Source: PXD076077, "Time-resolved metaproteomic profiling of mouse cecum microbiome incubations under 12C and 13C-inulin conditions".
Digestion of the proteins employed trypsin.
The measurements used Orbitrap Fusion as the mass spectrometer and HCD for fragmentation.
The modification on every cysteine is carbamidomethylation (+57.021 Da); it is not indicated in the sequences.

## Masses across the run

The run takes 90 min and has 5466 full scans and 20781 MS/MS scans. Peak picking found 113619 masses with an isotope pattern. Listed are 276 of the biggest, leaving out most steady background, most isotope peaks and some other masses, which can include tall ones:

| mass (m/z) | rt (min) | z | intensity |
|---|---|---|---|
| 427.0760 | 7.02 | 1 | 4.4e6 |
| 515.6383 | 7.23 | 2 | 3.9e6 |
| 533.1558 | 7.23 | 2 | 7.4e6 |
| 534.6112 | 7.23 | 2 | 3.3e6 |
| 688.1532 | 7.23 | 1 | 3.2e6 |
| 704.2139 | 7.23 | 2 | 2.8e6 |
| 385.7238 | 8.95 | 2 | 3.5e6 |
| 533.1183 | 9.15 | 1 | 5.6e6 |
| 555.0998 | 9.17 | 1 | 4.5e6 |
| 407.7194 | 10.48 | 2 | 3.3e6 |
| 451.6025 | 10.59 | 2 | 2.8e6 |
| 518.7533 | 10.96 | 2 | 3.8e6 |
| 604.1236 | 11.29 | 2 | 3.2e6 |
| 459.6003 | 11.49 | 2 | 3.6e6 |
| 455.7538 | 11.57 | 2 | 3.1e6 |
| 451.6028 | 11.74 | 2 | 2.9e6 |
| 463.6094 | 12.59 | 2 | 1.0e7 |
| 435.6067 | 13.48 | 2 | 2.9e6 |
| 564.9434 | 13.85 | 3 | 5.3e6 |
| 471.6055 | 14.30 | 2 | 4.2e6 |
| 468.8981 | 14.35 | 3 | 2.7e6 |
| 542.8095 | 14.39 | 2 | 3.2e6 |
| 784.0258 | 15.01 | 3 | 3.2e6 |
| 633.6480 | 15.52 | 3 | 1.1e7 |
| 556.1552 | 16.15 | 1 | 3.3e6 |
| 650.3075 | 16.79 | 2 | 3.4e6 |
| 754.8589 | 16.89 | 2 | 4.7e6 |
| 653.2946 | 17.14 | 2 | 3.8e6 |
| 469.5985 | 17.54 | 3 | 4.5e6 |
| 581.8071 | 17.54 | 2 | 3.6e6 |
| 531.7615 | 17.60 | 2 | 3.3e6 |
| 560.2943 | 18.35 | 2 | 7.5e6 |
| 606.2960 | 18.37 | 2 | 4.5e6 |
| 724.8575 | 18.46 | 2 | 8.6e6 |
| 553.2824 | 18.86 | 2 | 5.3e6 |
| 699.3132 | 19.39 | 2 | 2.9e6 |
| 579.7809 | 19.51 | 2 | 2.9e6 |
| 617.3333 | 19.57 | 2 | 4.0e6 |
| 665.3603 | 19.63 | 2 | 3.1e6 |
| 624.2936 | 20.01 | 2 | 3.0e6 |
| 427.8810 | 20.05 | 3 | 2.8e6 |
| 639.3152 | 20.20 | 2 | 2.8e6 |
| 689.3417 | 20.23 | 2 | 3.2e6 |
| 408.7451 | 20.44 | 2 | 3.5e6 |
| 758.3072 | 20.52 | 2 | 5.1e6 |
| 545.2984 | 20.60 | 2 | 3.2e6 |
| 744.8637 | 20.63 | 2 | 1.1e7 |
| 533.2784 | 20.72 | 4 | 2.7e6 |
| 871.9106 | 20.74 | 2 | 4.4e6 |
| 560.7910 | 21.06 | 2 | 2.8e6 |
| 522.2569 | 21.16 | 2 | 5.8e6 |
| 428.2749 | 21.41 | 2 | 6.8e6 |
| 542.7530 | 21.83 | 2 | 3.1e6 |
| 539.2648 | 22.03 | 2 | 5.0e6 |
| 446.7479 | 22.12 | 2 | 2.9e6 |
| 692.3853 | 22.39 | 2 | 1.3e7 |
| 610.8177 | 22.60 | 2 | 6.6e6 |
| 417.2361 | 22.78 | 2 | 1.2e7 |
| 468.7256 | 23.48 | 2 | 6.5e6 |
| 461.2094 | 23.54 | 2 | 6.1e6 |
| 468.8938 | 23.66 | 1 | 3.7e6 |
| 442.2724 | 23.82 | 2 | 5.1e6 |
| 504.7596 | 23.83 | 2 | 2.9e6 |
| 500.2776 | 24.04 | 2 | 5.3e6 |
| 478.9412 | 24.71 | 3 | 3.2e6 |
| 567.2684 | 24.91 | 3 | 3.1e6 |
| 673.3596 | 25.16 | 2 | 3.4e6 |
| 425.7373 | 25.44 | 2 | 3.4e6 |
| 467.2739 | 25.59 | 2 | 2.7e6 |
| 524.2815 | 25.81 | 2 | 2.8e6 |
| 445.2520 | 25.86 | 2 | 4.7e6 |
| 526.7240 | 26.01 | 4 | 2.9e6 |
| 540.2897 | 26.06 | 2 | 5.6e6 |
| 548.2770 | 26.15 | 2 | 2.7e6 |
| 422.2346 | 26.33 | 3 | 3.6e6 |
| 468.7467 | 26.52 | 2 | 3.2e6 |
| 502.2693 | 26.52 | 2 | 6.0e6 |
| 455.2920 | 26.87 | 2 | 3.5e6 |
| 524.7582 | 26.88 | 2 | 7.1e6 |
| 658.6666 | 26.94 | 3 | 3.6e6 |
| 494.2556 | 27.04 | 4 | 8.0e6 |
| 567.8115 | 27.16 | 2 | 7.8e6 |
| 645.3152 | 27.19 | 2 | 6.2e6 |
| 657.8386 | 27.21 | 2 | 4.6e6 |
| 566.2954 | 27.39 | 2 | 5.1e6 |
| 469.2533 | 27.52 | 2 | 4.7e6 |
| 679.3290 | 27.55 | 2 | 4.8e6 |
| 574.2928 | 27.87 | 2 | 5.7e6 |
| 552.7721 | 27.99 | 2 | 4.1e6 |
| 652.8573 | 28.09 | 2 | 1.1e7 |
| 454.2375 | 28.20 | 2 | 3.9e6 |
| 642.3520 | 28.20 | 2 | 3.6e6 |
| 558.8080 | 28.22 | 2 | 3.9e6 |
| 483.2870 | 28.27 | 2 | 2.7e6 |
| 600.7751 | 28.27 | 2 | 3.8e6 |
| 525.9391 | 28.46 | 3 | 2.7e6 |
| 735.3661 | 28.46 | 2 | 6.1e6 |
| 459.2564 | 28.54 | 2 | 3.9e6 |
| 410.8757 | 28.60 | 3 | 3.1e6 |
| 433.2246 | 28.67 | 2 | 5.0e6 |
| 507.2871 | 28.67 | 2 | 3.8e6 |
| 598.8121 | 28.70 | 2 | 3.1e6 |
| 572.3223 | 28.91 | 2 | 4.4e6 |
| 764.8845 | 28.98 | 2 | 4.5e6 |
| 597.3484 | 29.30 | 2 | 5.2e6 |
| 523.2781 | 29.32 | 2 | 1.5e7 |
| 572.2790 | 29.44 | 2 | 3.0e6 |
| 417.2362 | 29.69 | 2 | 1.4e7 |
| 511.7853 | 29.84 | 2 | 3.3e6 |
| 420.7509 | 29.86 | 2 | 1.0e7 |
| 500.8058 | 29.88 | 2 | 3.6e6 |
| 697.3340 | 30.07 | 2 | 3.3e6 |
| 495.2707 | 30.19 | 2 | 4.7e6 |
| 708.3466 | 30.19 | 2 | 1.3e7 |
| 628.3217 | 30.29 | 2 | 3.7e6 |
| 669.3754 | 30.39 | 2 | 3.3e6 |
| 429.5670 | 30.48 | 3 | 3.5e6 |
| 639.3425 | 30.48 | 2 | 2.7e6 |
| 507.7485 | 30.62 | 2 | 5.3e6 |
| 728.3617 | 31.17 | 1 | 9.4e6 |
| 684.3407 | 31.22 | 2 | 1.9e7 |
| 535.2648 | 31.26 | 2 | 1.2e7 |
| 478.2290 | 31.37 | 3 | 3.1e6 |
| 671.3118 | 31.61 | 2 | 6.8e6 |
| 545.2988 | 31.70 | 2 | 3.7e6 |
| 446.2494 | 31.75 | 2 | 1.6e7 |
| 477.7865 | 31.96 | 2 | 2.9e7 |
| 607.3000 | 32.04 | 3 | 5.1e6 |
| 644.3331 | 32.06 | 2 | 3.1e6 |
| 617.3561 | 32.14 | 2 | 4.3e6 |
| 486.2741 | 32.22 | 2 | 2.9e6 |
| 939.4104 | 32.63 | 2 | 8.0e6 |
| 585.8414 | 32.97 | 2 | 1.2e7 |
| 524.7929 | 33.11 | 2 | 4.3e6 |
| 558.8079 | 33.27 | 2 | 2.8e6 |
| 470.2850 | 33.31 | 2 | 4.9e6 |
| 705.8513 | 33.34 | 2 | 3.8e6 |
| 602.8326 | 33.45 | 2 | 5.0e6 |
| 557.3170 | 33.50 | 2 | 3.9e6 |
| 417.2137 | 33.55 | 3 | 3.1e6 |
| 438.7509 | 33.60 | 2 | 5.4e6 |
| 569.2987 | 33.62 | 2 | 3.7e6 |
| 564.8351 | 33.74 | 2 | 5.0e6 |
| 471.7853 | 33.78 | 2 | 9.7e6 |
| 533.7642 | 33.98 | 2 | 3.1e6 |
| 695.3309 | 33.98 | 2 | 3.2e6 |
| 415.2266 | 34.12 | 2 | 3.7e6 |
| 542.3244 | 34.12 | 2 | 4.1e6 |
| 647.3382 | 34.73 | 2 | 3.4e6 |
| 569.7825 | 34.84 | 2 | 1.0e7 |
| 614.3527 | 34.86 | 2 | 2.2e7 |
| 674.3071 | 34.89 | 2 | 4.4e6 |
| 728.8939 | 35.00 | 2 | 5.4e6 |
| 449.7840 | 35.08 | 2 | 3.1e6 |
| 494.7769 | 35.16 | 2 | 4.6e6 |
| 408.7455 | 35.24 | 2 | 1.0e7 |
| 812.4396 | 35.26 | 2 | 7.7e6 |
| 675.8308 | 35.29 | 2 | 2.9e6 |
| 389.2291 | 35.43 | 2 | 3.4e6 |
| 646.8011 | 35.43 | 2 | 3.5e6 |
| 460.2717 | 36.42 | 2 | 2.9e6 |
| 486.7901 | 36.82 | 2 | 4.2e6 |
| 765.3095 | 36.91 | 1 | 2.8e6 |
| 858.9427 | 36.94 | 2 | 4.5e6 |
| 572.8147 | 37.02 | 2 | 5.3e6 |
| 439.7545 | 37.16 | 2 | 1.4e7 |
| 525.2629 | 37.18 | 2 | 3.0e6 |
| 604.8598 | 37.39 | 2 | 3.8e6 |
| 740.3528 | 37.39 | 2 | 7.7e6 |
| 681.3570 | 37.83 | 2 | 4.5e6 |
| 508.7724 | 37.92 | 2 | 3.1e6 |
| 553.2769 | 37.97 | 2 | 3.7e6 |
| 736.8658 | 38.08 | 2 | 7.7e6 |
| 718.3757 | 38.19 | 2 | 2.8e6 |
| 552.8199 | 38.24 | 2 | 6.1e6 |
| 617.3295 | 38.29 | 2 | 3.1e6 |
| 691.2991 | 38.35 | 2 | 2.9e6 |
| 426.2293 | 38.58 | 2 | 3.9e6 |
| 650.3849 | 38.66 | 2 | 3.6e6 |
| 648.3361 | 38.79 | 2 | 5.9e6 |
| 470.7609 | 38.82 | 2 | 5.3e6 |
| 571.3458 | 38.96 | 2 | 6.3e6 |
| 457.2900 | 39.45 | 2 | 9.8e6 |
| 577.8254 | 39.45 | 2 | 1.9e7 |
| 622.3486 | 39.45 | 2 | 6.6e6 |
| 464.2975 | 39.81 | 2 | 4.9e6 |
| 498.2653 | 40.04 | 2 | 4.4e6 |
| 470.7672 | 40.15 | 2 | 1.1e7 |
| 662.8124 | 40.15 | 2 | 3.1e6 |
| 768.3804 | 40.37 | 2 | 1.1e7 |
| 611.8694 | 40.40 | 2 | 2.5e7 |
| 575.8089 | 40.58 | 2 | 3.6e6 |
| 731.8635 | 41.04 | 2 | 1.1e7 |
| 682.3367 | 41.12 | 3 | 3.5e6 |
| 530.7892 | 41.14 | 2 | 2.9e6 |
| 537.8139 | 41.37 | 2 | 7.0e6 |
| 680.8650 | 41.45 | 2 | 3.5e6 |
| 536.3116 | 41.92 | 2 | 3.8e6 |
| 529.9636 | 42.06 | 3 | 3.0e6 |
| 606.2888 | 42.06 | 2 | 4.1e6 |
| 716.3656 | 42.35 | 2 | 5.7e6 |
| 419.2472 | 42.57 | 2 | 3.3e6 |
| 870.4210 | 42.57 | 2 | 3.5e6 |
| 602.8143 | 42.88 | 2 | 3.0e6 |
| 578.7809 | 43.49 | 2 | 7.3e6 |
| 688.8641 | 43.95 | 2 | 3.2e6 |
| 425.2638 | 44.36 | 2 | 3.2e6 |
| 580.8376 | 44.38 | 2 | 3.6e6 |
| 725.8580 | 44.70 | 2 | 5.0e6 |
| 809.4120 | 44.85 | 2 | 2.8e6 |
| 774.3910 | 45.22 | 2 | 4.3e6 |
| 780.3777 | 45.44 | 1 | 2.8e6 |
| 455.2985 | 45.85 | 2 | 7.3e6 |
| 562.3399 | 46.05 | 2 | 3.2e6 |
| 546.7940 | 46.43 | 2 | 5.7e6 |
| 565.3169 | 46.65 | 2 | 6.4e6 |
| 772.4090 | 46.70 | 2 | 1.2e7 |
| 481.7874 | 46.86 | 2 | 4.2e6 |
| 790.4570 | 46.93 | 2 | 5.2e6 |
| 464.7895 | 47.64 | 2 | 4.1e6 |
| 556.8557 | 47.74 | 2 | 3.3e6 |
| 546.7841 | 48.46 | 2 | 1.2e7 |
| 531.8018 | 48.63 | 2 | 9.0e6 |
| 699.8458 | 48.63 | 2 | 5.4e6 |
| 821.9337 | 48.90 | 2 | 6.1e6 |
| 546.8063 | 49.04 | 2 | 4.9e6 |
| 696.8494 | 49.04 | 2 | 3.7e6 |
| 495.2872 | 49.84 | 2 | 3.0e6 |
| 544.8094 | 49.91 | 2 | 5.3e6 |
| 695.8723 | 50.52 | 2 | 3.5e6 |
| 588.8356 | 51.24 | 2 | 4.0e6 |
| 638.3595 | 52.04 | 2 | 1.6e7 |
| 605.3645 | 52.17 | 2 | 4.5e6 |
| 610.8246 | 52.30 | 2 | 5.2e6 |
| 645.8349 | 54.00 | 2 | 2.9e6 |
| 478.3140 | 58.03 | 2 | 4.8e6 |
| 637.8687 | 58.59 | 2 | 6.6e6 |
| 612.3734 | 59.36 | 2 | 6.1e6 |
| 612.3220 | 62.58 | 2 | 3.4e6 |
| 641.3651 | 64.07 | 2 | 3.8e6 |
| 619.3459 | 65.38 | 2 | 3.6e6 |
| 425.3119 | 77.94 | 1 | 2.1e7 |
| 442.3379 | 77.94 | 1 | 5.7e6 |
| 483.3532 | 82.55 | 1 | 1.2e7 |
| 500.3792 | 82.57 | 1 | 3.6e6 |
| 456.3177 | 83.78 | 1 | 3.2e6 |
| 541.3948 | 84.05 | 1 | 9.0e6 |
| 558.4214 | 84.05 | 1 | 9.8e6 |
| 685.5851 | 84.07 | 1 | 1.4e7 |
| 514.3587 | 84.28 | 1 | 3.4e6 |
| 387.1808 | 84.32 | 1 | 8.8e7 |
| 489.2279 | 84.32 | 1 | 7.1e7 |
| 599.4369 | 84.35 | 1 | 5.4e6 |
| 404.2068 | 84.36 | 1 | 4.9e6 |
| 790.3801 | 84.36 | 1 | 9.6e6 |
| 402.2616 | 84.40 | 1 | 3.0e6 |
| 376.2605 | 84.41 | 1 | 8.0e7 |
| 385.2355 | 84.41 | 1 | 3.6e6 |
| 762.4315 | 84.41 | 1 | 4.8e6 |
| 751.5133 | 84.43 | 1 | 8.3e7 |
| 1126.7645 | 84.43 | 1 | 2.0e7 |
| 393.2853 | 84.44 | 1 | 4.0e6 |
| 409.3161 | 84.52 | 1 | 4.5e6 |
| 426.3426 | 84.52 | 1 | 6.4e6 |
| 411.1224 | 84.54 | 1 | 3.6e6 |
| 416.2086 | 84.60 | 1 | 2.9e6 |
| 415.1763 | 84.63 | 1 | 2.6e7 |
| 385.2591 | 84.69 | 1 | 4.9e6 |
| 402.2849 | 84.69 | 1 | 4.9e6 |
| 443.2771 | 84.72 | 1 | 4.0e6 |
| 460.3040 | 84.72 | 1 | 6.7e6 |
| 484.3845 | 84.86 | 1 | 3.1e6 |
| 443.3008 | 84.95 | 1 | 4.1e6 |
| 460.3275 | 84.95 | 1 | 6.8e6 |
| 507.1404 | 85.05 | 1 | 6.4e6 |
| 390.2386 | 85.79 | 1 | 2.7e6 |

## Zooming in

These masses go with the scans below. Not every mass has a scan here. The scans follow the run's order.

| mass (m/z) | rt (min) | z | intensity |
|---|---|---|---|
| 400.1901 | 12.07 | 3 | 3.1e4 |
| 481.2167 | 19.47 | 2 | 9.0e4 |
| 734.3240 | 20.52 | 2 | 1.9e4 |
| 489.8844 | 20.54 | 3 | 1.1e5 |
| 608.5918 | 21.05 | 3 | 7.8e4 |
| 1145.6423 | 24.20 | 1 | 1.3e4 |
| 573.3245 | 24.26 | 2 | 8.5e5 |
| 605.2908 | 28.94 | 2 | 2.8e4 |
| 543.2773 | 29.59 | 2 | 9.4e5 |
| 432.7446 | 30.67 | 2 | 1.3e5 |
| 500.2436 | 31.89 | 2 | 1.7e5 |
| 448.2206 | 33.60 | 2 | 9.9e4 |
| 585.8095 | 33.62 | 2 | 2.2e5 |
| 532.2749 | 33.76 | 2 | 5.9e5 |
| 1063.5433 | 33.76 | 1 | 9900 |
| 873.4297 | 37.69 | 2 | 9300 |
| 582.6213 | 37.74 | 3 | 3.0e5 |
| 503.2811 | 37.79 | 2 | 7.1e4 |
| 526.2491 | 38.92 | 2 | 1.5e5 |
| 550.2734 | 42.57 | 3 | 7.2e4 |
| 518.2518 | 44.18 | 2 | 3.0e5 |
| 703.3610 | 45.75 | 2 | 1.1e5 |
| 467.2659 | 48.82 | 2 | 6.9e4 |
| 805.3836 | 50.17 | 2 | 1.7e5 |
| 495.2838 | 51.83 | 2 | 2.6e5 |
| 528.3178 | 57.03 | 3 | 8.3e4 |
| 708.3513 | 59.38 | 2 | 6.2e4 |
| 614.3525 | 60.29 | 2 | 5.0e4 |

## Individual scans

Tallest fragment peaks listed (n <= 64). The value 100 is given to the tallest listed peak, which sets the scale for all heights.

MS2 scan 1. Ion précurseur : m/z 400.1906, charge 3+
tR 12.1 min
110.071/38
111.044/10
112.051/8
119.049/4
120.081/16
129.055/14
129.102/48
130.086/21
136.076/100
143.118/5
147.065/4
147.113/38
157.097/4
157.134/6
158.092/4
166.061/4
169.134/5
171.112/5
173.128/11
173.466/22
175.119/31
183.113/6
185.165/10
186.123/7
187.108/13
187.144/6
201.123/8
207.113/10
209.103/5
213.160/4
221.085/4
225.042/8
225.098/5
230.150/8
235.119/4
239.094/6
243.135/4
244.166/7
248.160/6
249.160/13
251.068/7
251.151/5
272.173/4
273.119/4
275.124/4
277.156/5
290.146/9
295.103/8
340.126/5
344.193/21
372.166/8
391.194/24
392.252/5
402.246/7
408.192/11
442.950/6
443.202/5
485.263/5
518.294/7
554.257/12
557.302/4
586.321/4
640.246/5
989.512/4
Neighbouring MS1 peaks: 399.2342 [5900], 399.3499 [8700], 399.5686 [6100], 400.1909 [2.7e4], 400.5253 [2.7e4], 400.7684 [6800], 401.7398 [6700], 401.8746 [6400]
Top hit: not identified

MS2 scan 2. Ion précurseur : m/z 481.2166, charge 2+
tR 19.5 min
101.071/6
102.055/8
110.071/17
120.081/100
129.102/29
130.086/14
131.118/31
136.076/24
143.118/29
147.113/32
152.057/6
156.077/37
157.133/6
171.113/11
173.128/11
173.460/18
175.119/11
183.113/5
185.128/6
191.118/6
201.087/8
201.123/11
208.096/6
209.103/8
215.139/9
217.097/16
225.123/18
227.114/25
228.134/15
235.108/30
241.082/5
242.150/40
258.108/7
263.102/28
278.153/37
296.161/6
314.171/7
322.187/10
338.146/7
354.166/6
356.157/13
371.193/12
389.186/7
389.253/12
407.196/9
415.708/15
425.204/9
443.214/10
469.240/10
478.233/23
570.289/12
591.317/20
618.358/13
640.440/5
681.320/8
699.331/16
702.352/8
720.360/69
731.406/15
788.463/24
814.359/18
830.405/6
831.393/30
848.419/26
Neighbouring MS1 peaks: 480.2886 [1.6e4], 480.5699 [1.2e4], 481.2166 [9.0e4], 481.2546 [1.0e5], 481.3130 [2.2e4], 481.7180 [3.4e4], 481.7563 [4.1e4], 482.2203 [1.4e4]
Top hit: FDETIEAH - 99%
Fragment assignments: 102.055 (imm(E)); 110.071 (imm(H)); 120.081 (imm(F)); 156.077 (y1); 209.103 (y2-H2O); 227.114 (y2); 235.108 (a2); 263.102 (b2); 296.161 (int. IEA-H2O); 314.171 (int. IEA); 338.146 (y3-H2O); 356.157 (y3); 469.240 (y4); 570.289 (y5); 681.320 (y6-H2O); 699.331 (y6); 814.359 (y7)

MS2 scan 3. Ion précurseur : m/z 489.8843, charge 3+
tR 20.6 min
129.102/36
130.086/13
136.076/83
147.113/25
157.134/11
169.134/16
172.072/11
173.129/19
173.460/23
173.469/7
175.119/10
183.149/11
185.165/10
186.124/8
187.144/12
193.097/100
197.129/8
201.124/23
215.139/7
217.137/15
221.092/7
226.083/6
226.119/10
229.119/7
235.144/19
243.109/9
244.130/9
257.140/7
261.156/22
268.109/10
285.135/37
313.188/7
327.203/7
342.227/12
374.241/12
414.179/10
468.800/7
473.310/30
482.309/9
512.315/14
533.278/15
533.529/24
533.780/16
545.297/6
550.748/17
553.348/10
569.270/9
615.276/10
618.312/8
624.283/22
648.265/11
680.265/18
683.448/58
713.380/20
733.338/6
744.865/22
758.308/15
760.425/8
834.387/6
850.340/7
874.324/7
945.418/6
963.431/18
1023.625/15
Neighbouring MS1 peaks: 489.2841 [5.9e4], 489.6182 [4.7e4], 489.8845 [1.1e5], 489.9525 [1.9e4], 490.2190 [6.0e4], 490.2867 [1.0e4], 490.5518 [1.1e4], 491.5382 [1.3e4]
Top hit: GYFHETDEDINK - 99%
Fragment assignments: 129.102 (y1-H2O); 130.086 (y1-NH3); 136.076 (imm(Y)); 147.113 (y1); 193.097 (a2); 221.092 (b2); 244.130 (y2-NH3); 261.156 (y2); 374.241 (y3); 414.179 (int. FHE); 550.748 (y9++); 615.276 (y10-H2O++); 618.312 (y5); 624.283 (y10++); 733.338 (y6); 834.387 (y7); 850.340 (b7); 945.418 (y8-H2O); 963.431 (y8)

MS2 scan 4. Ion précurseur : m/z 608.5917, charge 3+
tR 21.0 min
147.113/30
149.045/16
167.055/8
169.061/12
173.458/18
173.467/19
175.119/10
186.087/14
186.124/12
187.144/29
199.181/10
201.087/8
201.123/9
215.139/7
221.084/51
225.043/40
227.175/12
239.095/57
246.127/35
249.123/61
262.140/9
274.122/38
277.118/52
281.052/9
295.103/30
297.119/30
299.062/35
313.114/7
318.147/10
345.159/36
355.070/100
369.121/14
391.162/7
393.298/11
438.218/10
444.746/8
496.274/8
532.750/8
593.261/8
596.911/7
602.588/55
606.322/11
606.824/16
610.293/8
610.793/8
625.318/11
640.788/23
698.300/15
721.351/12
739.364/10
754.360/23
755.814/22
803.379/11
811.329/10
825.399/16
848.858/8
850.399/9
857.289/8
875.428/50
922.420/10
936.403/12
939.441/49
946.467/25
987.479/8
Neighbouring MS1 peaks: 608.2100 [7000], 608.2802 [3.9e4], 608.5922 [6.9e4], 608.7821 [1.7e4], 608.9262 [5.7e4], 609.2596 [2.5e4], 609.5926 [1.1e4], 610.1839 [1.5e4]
Top hit: QGQDDSEDVEKEMADK - 99%
Fragment assignments: 147.113 (y1); 169.061 (b2-NH3); 186.087 (b2); 262.140 (y2); 297.119 (b3-NH3); 532.750 (y9++); 593.261 (y5); 602.588 (precursor-H2O+++); 640.788 (y11++); 698.300 (y12++); 721.351 (y6); 755.814 (y13++); 811.329 (y14-NH3++); 850.399 (y7); 857.289 (b8-H2O)

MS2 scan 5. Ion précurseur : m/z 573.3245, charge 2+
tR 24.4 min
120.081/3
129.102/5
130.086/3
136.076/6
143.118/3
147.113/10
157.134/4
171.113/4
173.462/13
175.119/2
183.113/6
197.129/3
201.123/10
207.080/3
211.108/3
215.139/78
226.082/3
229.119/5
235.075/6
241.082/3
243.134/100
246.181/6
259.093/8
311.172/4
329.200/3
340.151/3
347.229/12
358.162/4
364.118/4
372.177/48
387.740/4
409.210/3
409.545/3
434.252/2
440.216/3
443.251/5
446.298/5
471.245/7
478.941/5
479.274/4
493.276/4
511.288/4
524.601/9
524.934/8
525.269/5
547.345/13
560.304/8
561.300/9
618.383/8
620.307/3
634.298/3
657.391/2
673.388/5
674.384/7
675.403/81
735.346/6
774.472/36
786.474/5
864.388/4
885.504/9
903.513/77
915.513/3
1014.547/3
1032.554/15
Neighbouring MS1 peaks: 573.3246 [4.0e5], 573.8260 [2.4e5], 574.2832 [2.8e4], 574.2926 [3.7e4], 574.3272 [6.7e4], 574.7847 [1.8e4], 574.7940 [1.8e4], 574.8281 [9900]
Top hit: LEEVGATVTVK - 99%
Fragment assignments: 129.102 (y1-H2O); 130.086 (y1-NH3); 147.113 (y1); 183.113 (int. TV-H2O); 201.123 (int. TV); 211.108 (int. EV-H2O); 215.139 (a2); 229.119 (int. EV); 241.082 (int. EE-H2O); 243.134 (b2); 246.181 (y2); 259.093 (int. EE); 329.200 (y7-H2O++); 340.151 (int. EEV-H2O); 347.229 (y3); 358.162 (int. EEV); 372.177 (b3); 387.740 (y8++); 443.251 (a4); 446.298 (y4); 471.245 (b4); 547.345 (y5); 618.383 (y6); 657.391 (y7-H2O); 675.403 (y7); 774.472 (y8); 885.504 (y9-H2O); 903.513 (y9); 1014.547 (y10-H2O); 1032.554 (y10)

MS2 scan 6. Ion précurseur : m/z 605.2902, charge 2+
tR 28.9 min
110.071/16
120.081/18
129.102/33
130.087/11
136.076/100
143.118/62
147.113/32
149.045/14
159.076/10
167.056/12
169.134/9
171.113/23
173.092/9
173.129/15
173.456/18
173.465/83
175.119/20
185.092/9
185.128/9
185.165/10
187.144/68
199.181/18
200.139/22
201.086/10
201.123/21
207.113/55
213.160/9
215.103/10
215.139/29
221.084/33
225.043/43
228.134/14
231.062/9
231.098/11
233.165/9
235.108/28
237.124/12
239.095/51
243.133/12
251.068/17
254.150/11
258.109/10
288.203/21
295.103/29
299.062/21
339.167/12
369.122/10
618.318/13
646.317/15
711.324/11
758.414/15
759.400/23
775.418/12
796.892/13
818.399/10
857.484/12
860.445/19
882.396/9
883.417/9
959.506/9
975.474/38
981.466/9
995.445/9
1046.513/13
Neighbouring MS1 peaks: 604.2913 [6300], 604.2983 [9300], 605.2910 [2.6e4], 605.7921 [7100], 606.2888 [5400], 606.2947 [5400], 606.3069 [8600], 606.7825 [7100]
Top hit: YADTLNEDLR - 99%
Fragment assignments: 136.076 (imm(Y)); 175.119 (y1); 207.113 (a2); 235.108 (b2); 288.203 (y2); 646.317 (y5); 759.400 (y6); 860.445 (y7); 975.474 (y8); 1046.513 (y9)

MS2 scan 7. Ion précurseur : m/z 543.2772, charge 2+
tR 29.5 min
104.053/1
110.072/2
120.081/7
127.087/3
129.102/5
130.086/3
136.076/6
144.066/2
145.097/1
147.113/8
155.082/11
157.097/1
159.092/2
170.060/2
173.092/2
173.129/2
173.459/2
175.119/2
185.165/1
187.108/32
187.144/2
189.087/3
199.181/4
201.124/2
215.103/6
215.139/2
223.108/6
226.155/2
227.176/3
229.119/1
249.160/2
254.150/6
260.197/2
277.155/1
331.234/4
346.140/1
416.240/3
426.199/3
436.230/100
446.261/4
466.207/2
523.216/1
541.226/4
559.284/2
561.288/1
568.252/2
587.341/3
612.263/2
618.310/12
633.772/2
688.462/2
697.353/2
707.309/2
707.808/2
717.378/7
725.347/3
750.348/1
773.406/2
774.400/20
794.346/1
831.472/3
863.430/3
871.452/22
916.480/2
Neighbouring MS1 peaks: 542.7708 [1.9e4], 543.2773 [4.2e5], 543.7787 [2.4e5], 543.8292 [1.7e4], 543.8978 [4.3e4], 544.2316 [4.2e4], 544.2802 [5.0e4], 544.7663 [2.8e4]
Top hit: DVPGVGDDALK - 99%
Fragment assignments: 127.087 (int. PG-CO); 129.102 (y1-H2O); 130.086 (y1-NH3); 147.113 (y1); 155.082 (int. PG); 157.097 (int. GV); 187.108 (a2); 215.103 (b2); 254.150 (int. VPG); 260.197 (y2); 331.234 (y3); 426.199 (int. PGVGD); 436.230 (y9++); 446.261 (y4); 541.226 (int. PGVGDD); 561.288 (y5); 618.310 (y6); 717.378 (y7); 774.400 (y8); 871.452 (y9)

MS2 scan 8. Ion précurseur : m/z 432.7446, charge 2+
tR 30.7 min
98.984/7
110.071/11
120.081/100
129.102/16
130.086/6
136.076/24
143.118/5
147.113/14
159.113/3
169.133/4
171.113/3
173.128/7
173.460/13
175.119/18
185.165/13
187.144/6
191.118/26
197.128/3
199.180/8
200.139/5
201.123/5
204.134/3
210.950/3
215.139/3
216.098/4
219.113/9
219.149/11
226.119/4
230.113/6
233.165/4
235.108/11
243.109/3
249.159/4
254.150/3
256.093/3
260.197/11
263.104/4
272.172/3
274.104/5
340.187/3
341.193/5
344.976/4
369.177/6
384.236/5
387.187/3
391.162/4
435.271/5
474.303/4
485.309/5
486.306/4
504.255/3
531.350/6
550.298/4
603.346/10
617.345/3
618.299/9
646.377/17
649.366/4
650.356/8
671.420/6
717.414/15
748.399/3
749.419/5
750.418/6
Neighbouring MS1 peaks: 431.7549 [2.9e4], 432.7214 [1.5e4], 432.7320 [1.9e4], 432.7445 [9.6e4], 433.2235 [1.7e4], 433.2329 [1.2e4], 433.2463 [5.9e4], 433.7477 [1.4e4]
Top hit: FADASLLK - 85% or FADASILK - 10%
These differ only by I and L, which have the same mass.
Fragment assignments (best match): 120.081 (imm(F)); 129.102 (y1-H2O); 130.086 (y1-NH3); 147.113 (y1); 191.118 (a2); 219.113 (b2); 256.093 (int. DAS-H2O); 260.197 (y2); 274.104 (int. DAS); 387.187 (int. DASL); 531.350 (y5); 646.377 (y6); 717.414 (y7)

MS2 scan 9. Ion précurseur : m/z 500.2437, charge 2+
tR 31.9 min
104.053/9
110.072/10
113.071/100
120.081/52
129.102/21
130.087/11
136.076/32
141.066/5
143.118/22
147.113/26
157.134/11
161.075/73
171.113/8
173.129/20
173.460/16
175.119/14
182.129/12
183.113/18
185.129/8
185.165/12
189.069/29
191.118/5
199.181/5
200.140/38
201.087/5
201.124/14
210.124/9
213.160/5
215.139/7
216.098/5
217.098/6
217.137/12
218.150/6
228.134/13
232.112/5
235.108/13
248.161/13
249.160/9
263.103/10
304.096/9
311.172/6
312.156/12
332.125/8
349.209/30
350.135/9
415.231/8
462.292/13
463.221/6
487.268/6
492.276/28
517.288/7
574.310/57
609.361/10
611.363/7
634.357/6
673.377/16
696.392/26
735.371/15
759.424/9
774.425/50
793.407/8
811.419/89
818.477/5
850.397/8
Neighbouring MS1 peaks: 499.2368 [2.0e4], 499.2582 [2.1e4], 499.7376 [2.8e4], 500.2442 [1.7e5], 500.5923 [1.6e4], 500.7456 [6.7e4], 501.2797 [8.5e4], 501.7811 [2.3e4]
Top hit: GMDSFITTK - 99%
Fragment assignments: 104.053 (imm(M)); 120.081 (imm(F)); 129.102 (y1-H2O); 130.087 (y1-NH3); 147.113 (y1); 161.075 (a2); 189.069 (b2); 248.161 (y2); 304.096 (b3); 332.125 (int. DSF-H2O); 349.209 (y3); 350.135 (int. DSF); 462.292 (y4); 463.221 (y8-NH3++); 609.361 (y5); 696.392 (y6); 793.407 (y7-H2O); 811.419 (y7)

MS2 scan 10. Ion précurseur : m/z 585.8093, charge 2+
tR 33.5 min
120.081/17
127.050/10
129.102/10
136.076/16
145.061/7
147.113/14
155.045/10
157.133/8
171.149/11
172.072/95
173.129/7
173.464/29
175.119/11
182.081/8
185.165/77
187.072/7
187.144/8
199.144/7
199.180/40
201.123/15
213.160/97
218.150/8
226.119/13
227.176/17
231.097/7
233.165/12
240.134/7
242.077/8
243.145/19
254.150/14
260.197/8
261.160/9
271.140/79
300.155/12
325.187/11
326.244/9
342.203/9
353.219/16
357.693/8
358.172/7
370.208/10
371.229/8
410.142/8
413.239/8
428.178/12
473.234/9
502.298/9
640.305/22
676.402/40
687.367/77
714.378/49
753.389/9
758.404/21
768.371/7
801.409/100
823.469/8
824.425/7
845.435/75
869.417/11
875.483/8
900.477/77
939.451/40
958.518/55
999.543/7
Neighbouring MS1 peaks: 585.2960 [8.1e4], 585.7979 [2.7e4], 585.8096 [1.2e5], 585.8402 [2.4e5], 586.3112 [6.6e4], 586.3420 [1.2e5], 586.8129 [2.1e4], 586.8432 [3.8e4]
Top hit: GNVVSPDDLVR - 99%
Fragment assignments: 155.045 (b2-NH3); 172.072 (b2); 175.119 (y1); 243.145 (a3); 271.140 (b3); 357.693 (y6++); 370.208 (b4); 502.298 (y4); 714.378 (y6); 801.409 (y7); 900.477 (y8); 999.543 (y9)
Likely interfering peptide: VLISAPAGSDLK, 2+, precursor 585.84. Ions: 147.113 (y1); 213.160 (b2); 260.197 (y2); 326.244 (b3); 687.367 (y7); 758.404 (y8); 845.435 (y9); 958.518 (y10)

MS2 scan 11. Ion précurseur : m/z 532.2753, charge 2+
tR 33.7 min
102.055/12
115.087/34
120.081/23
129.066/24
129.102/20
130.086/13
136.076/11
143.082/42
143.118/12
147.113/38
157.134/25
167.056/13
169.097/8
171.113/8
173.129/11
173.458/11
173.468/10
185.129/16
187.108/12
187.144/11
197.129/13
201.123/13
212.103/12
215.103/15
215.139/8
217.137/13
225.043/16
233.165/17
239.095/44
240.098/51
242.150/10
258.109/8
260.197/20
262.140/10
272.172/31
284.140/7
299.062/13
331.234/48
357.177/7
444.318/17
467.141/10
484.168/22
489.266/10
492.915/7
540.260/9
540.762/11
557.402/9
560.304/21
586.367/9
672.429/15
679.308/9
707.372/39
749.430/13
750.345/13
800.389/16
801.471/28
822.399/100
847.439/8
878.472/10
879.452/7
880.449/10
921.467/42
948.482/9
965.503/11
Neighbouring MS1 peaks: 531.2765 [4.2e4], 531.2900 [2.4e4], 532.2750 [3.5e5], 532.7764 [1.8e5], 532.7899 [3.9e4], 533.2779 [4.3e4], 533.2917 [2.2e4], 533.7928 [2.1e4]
Top hit: AAVDFANIDK - 99%
Fragment assignments: 115.087 (a2); 120.081 (imm(F)); 129.102 (y1-H2O); 130.086 (y1-NH3); 143.082 (b2); 147.113 (y1); 242.150 (b3); 262.140 (y2); 357.177 (b4); 489.266 (y4); 560.304 (y5); 707.372 (y6); 822.399 (y7); 921.467 (y8)

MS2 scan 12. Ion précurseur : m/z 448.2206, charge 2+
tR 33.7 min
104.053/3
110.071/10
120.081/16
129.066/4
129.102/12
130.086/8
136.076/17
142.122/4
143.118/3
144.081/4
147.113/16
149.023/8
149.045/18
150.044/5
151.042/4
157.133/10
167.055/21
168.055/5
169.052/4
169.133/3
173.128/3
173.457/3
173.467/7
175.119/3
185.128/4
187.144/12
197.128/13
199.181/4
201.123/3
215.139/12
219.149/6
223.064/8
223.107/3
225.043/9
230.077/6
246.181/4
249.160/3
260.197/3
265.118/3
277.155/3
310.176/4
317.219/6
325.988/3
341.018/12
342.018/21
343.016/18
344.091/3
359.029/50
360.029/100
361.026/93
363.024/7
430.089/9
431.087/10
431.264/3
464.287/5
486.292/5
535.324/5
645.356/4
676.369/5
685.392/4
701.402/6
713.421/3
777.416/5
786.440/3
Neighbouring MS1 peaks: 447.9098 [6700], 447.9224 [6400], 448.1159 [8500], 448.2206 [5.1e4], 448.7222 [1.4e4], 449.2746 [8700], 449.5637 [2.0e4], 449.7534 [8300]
Top hit: DNMAFGLK - 90%
Fragment assignments: 104.053 (imm(M)); 120.081 (imm(F)); 129.102 (y1-H2O); 130.086 (y1-NH3); 147.113 (y1); 230.077 (b2); 260.197 (y2); 317.219 (y3); 344.091 (b3-NH3); 464.287 (y4); 535.324 (y5)

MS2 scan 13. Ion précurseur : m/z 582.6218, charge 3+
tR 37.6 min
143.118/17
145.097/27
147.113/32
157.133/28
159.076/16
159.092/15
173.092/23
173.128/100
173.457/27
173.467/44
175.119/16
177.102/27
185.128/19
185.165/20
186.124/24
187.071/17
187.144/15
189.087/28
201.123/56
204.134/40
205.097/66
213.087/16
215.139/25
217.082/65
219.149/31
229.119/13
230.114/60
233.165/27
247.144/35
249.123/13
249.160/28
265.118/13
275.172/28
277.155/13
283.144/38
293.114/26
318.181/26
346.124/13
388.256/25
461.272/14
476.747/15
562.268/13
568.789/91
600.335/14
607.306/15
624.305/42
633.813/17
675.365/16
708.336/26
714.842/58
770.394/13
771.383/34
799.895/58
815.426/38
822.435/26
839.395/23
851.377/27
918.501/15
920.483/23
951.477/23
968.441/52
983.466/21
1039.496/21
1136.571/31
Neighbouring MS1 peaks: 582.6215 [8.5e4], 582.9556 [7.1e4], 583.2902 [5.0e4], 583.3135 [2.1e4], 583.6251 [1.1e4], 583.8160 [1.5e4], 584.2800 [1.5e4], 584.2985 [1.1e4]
Top hit: FGLYEPSHGSAPDIAGK - 99%
Fragment assignments: 147.113 (y1); 177.102 (a2); 186.124 (y2-H2O); 204.134 (y2); 205.097 (b2); 275.172 (y3); 318.181 (b3); 388.256 (y4); 476.747 (y10++); 568.789 (y12++); 600.335 (y6); 624.305 (y13-H2O++); 714.842 (y14++); 771.383 (y15++); 799.895 (y16++); 815.426 (y9); 1136.571 (y12)

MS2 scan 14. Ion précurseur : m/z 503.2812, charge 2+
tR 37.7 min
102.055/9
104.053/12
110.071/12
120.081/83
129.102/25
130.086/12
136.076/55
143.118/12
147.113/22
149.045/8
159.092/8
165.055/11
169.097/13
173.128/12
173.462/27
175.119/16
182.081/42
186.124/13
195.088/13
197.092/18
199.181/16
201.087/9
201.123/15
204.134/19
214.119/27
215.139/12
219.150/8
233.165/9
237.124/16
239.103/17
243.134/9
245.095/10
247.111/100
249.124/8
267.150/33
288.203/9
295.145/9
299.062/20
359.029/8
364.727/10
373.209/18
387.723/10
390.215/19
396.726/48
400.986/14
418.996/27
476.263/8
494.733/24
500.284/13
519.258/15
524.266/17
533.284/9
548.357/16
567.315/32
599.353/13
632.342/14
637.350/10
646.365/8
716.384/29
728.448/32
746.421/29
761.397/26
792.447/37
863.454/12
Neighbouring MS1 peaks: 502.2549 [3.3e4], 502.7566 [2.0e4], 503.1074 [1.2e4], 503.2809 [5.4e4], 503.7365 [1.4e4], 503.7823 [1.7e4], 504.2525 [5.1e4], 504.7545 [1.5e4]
Top hit: VNPM[Oxidation]FILR - 95%
Fragment assignments: 104.053 (imm(M)); 120.081 (imm(F)); 175.119 (y1); 186.124 (a2); 197.092 (b2-NH3); 214.119 (b2); 288.203 (y2); 364.727 (y6-CH4SO++); 396.726 (y6++); 548.357 (y4); 728.448 (y6-CH4SO); 792.447 (y6)

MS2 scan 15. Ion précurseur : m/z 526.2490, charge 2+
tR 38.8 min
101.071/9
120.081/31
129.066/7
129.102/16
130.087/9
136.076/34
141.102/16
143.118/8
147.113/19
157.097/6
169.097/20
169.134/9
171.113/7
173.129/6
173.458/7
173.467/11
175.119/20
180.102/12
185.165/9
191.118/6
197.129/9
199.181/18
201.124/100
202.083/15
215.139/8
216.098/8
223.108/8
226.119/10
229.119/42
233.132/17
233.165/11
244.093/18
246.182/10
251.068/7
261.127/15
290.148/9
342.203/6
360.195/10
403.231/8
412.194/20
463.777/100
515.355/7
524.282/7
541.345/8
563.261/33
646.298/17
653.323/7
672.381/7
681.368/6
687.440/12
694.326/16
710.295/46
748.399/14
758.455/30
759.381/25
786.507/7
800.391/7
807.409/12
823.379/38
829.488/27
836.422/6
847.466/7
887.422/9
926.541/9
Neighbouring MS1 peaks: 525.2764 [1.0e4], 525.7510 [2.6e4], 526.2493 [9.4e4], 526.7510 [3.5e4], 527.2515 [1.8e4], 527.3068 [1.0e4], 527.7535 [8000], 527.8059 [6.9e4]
Top hit: DIIM[Oxidation]CLDR - 99%
Fragment assignments: 175.119 (y1); 201.124 (a2); 229.119 (b2); 290.148 (y2); 342.203 (b3); 403.231 (y3); 412.194 (y6++); 563.261 (y4); 646.298 (y5-CH4SO); 710.295 (y5); 759.381 (y6-CH4SO); 823.379 (y6)

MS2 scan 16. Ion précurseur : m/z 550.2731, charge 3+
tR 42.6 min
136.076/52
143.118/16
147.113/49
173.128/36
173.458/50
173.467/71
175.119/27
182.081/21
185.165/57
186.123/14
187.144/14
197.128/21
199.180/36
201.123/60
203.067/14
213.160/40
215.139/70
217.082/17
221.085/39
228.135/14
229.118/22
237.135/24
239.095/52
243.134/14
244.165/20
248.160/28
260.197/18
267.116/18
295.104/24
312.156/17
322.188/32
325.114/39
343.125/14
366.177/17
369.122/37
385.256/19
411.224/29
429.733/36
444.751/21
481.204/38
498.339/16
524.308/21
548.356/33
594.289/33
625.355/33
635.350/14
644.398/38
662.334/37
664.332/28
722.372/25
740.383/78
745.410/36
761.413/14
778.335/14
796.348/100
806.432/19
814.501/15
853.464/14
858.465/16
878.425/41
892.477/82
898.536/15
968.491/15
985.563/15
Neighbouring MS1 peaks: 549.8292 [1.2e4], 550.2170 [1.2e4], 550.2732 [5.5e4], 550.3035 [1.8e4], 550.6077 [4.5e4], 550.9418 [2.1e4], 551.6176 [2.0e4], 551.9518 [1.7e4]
Top hit: VHEDISDIDTLYTK - 99%
Fragment assignments: 136.076 (imm(Y)); 147.113 (y1); 237.135 (b2); 248.160 (y2); 366.177 (b3); 411.224 (y3); 481.204 (b4); 524.308 (y4); 594.289 (b5); 625.355 (y5); 722.372 (y6-H2O); 740.383 (y6); 778.335 (b7-H2O); 796.348 (b7); 853.464 (y7); 968.491 (y8)

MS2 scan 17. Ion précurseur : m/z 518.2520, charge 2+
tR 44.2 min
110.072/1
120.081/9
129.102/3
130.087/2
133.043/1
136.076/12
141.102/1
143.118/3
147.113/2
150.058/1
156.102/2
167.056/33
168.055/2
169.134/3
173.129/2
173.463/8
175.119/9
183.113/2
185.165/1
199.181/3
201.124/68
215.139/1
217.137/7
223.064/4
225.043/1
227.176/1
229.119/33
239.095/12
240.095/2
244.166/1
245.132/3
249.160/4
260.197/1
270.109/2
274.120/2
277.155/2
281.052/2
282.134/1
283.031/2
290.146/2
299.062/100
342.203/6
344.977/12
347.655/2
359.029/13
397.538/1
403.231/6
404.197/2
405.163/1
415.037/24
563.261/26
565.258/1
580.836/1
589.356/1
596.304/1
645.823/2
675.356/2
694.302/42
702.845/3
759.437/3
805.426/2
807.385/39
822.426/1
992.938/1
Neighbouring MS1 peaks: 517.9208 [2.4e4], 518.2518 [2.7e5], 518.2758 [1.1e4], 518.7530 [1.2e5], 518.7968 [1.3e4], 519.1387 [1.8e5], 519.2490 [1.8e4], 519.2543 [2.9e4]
Compared with scan 15, this peptide measures about 15.99 Da lighter. The peaks in common include that scan's b2, b3, y1, y2, y3 and y4. Moved by the same mass, divided by the ion's charge: that scan's y5 to 694.302, y6 to 807.385, y6++ to 404.197.
Top hit: DIIMCLDR - 98%
Fragment assignments: 133.043 (imm(C(cam))); 175.119 (y1); 199.181 (int. II-CO); 201.124 (a2); 217.137 (int. IM-CO); 227.176 (int. II); 229.119 (b2); 245.132 (int. IM); 274.120 (int. CL); 282.134 (y4++); 290.146 (y2); 342.203 (b3); 347.655 (y5++); 403.231 (y3); 404.197 (y6++); 405.163 (int. IMC); 563.261 (y4); 694.302 (y5); 807.385 (y6)

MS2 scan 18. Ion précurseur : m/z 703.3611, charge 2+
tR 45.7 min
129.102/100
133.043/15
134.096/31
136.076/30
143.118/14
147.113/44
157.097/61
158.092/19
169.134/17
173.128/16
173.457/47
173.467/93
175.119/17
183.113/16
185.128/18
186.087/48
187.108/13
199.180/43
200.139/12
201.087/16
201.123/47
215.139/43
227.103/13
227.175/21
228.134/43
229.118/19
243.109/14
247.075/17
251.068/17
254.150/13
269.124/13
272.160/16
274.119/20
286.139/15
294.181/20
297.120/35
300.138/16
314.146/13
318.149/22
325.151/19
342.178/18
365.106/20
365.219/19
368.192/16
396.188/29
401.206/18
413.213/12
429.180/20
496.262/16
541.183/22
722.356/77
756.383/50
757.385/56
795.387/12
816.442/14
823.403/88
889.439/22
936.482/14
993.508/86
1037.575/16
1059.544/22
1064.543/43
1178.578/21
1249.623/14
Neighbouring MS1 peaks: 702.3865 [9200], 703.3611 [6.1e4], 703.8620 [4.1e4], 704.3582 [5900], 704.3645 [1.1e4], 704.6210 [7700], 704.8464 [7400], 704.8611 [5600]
Top hit: GVANAGLTPEMAFK - 99%
Fragment assignments: 129.102 (a2); 147.113 (y1); 157.097 (b2); 158.092 (int. AN-CO); 186.087 (int. AN); 200.139 (a3); 215.139 (int. LT); 227.103 (int. PE); 228.134 (b3); 243.109 (int. NAG); 254.150 (int. GLT-H2O); 272.160 (int. GLT); 294.181 (y2); 314.146 (int. ANAG); 325.151 (b4-NH3); 342.178 (b4); 365.219 (y3); 396.188 (b5-NH3); 413.213 (b5); 429.180 (int. PEMA); 496.262 (y4); 722.356 (y6); 823.403 (y7); 936.482 (y8); 993.508 (y9); 1064.543 (y10); 1178.578 (y11); 1249.623 (y12)

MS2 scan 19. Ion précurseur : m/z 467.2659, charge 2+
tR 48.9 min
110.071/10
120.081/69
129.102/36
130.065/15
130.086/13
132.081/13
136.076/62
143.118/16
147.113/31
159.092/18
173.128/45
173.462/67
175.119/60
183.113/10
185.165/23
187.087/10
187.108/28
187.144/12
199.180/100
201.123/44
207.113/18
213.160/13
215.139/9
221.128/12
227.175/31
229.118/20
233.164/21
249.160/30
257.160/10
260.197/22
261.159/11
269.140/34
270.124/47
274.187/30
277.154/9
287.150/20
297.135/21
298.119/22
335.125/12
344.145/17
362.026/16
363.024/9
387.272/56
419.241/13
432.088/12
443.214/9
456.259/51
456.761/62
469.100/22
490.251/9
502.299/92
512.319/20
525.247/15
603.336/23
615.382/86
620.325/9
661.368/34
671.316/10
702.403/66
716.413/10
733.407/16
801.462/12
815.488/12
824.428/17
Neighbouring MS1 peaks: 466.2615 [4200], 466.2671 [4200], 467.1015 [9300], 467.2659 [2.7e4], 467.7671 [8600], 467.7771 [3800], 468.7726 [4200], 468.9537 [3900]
Top hit: LDIEEAIK as its M+3 isotope - 55% or IDVDEVLK as its M+3 isotope - 15% or DVLDLEVK as its M+3 isotope - 5%
Different peptides fit this precursor.
Fragment assignments (best match): 129.102 (y1-H2O); 130.086 (y1-NH3); 147.113 (y1); 201.123 (a2); 229.118 (b2); 260.197 (y2); 702.403 (y6)

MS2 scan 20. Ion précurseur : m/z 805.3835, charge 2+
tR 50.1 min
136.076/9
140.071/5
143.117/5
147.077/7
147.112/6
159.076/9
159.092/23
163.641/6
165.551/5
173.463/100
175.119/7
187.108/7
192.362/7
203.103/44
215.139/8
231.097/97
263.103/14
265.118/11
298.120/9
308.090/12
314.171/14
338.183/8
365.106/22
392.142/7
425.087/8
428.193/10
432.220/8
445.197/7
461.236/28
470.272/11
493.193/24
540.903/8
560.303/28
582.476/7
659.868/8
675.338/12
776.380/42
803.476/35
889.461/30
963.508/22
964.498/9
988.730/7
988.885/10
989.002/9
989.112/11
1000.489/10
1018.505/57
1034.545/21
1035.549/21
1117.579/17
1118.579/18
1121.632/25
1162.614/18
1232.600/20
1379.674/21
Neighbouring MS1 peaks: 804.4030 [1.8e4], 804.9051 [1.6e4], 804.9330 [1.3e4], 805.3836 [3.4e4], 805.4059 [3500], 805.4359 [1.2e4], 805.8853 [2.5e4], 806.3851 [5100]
Top hit: TEFDVELTDVGQEK - 99%
Fragment assignments: 147.112 (y1); 203.103 (a2); 215.139 (int. LT); 231.097 (b2); 263.103 (int. FD); 392.142 (int. EFD); 461.236 (y4); 493.193 (b4); 560.303 (y5); 675.338 (y6); 776.380 (y7); 889.461 (y8); 1000.489 (y9-H2O); 1018.505 (y9); 1117.579 (y10); 1118.579 (y10 13C); 1232.600 (y11); 1379.674 (y12)

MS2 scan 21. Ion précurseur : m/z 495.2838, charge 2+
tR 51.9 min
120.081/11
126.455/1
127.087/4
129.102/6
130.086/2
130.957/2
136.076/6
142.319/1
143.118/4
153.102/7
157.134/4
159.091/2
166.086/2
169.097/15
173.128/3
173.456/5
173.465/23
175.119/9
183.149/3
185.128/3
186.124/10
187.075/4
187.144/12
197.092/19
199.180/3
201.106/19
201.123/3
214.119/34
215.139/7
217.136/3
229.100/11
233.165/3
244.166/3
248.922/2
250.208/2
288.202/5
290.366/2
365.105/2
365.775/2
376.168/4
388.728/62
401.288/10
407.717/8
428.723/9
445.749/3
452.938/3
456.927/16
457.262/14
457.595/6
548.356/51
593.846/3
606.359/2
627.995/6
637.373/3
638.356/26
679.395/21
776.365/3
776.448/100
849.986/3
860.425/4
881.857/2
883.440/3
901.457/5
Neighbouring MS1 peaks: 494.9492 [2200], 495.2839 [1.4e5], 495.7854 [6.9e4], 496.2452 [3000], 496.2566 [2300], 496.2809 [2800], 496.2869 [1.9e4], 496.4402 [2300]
Relative to scan 14, the neutral mass is about 15.99 Da lighter. Shared peaks include scan 14's b2, y1, y2 and y4. Moved by the same mass, divided by the ion's charge: scan 14's y6 to 776.448, y6++ to 388.728.
Top hit: VNPMFILR - 99%
Fragment assignments: 120.081 (imm(F)); 175.119 (y1); 186.124 (a2); 197.092 (b2-NH3); 201.106 (int. PM-CO); 214.119 (b2); 229.100 (int. PM); 288.202 (y2); 376.168 (int. PMF); 388.728 (y6++); 401.288 (y3); 445.749 (y7++); 548.356 (y4); 679.395 (y5); 776.448 (y6)

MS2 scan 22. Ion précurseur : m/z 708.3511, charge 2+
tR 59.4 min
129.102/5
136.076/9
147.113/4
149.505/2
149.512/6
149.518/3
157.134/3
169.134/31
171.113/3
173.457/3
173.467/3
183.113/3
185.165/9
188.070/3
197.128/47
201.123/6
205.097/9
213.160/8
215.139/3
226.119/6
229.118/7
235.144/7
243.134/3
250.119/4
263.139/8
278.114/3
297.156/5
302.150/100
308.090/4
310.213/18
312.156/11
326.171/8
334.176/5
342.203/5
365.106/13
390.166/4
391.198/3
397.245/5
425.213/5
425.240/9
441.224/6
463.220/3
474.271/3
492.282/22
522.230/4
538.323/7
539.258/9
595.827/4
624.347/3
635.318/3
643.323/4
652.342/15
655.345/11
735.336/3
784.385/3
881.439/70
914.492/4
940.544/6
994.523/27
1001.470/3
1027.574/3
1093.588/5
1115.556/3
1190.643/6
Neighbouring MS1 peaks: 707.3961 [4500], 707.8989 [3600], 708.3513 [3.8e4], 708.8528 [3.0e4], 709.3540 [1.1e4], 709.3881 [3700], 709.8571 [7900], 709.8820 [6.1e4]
Top hit: VYAEPQAQNIPW - 99%
Fragment assignments: 136.076 (imm(Y)); 205.097 (y1); 235.144 (a2); 263.139 (b2); 297.156 (int. PQA); 302.150 (y2); 334.176 (b3); 425.213 (int. PQAQ); 463.220 (b4); 539.258 (int. PQAQN); 652.342 (int. PQAQNI); 1001.470 (b9)

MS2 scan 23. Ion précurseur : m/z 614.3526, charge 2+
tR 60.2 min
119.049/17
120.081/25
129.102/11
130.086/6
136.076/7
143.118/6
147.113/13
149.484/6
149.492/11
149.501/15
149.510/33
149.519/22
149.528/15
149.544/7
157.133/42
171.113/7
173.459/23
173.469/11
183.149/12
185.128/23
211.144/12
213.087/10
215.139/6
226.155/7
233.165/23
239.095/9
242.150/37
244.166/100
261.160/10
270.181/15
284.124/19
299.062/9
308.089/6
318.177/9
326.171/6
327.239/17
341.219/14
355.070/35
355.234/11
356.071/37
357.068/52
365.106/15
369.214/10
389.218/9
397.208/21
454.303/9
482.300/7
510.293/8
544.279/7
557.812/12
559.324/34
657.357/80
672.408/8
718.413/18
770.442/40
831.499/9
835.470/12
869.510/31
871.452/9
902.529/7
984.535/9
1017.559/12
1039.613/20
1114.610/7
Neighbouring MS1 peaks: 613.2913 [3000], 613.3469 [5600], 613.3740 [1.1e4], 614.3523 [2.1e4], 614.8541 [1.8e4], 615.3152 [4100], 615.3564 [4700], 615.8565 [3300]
Top hit: LPDAIFIVDPK - 50% or IPDAIFIVDPK - 50%
These differ only by I and L, which have the same mass.
Fragment assignments (best match): 120.081 (imm(F)); 129.102 (y1-H2O); 130.086 (y1-NH3); 147.113 (y1); 183.149 (a2); 211.144 (b2); 226.155 (y2-H2O); 244.166 (y2); 284.124 (int. PDA); 326.171 (b3); 369.214 (a4); 397.208 (b4); 482.300 (a5); 510.293 (b5); 544.279 (int. PDAIF); 557.812 (y10++); 657.357 (b6); 718.413 (y6); 770.442 (b7); 831.499 (y7); 869.510 (b8); 902.529 (y8); 984.535 (b9); 1017.559 (y9); 1114.610 (y10)

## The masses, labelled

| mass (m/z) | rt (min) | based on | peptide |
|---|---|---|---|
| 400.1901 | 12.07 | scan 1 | no label |
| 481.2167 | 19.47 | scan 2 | FDETIEAH |
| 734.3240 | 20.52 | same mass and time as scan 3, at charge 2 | GYFHETDEDINK |
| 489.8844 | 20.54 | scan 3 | GYFHETDEDINK |
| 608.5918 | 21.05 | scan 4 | QGQDDSEDVEKEMADK |
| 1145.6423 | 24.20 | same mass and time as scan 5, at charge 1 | LEEVGATVTVK |
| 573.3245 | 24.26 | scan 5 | LEEVGATVTVK |
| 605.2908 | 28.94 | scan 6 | YADTLNEDLR |
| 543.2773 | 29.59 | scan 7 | DVPGVGDDALK |
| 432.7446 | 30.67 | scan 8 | FADASLLK |
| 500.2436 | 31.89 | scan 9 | GMDSFITTK |
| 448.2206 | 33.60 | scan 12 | DNMAFGLK |
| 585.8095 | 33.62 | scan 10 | GNVVSPDDLVR |
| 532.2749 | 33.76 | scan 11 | AAVDFANIDK |
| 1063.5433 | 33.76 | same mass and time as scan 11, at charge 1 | AAVDFANIDK |
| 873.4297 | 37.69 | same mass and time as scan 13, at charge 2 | FGLYEPSHGSAPDIAGK |
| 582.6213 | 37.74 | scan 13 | FGLYEPSHGSAPDIAGK |
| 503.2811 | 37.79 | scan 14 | VNPM[Oxidation]FILR |
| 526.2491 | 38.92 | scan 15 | DIIM[Oxidation]CLDR |
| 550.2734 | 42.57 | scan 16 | VHEDISDIDTLYTK |
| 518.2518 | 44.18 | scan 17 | DIIMCLDR |
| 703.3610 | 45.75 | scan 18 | GVANAGLTPEMAFK |
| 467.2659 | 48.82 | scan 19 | LDIEEAIK as its M+3 isotope (uncertain) |
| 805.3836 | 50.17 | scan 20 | TEFDVELTDVGQEK |
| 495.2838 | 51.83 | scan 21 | VNPMFILR |
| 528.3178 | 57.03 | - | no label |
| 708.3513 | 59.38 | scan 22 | VYAEPQAQNIPW |
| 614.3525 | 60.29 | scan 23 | LPDAIFIVDPK (I or L uncertain) |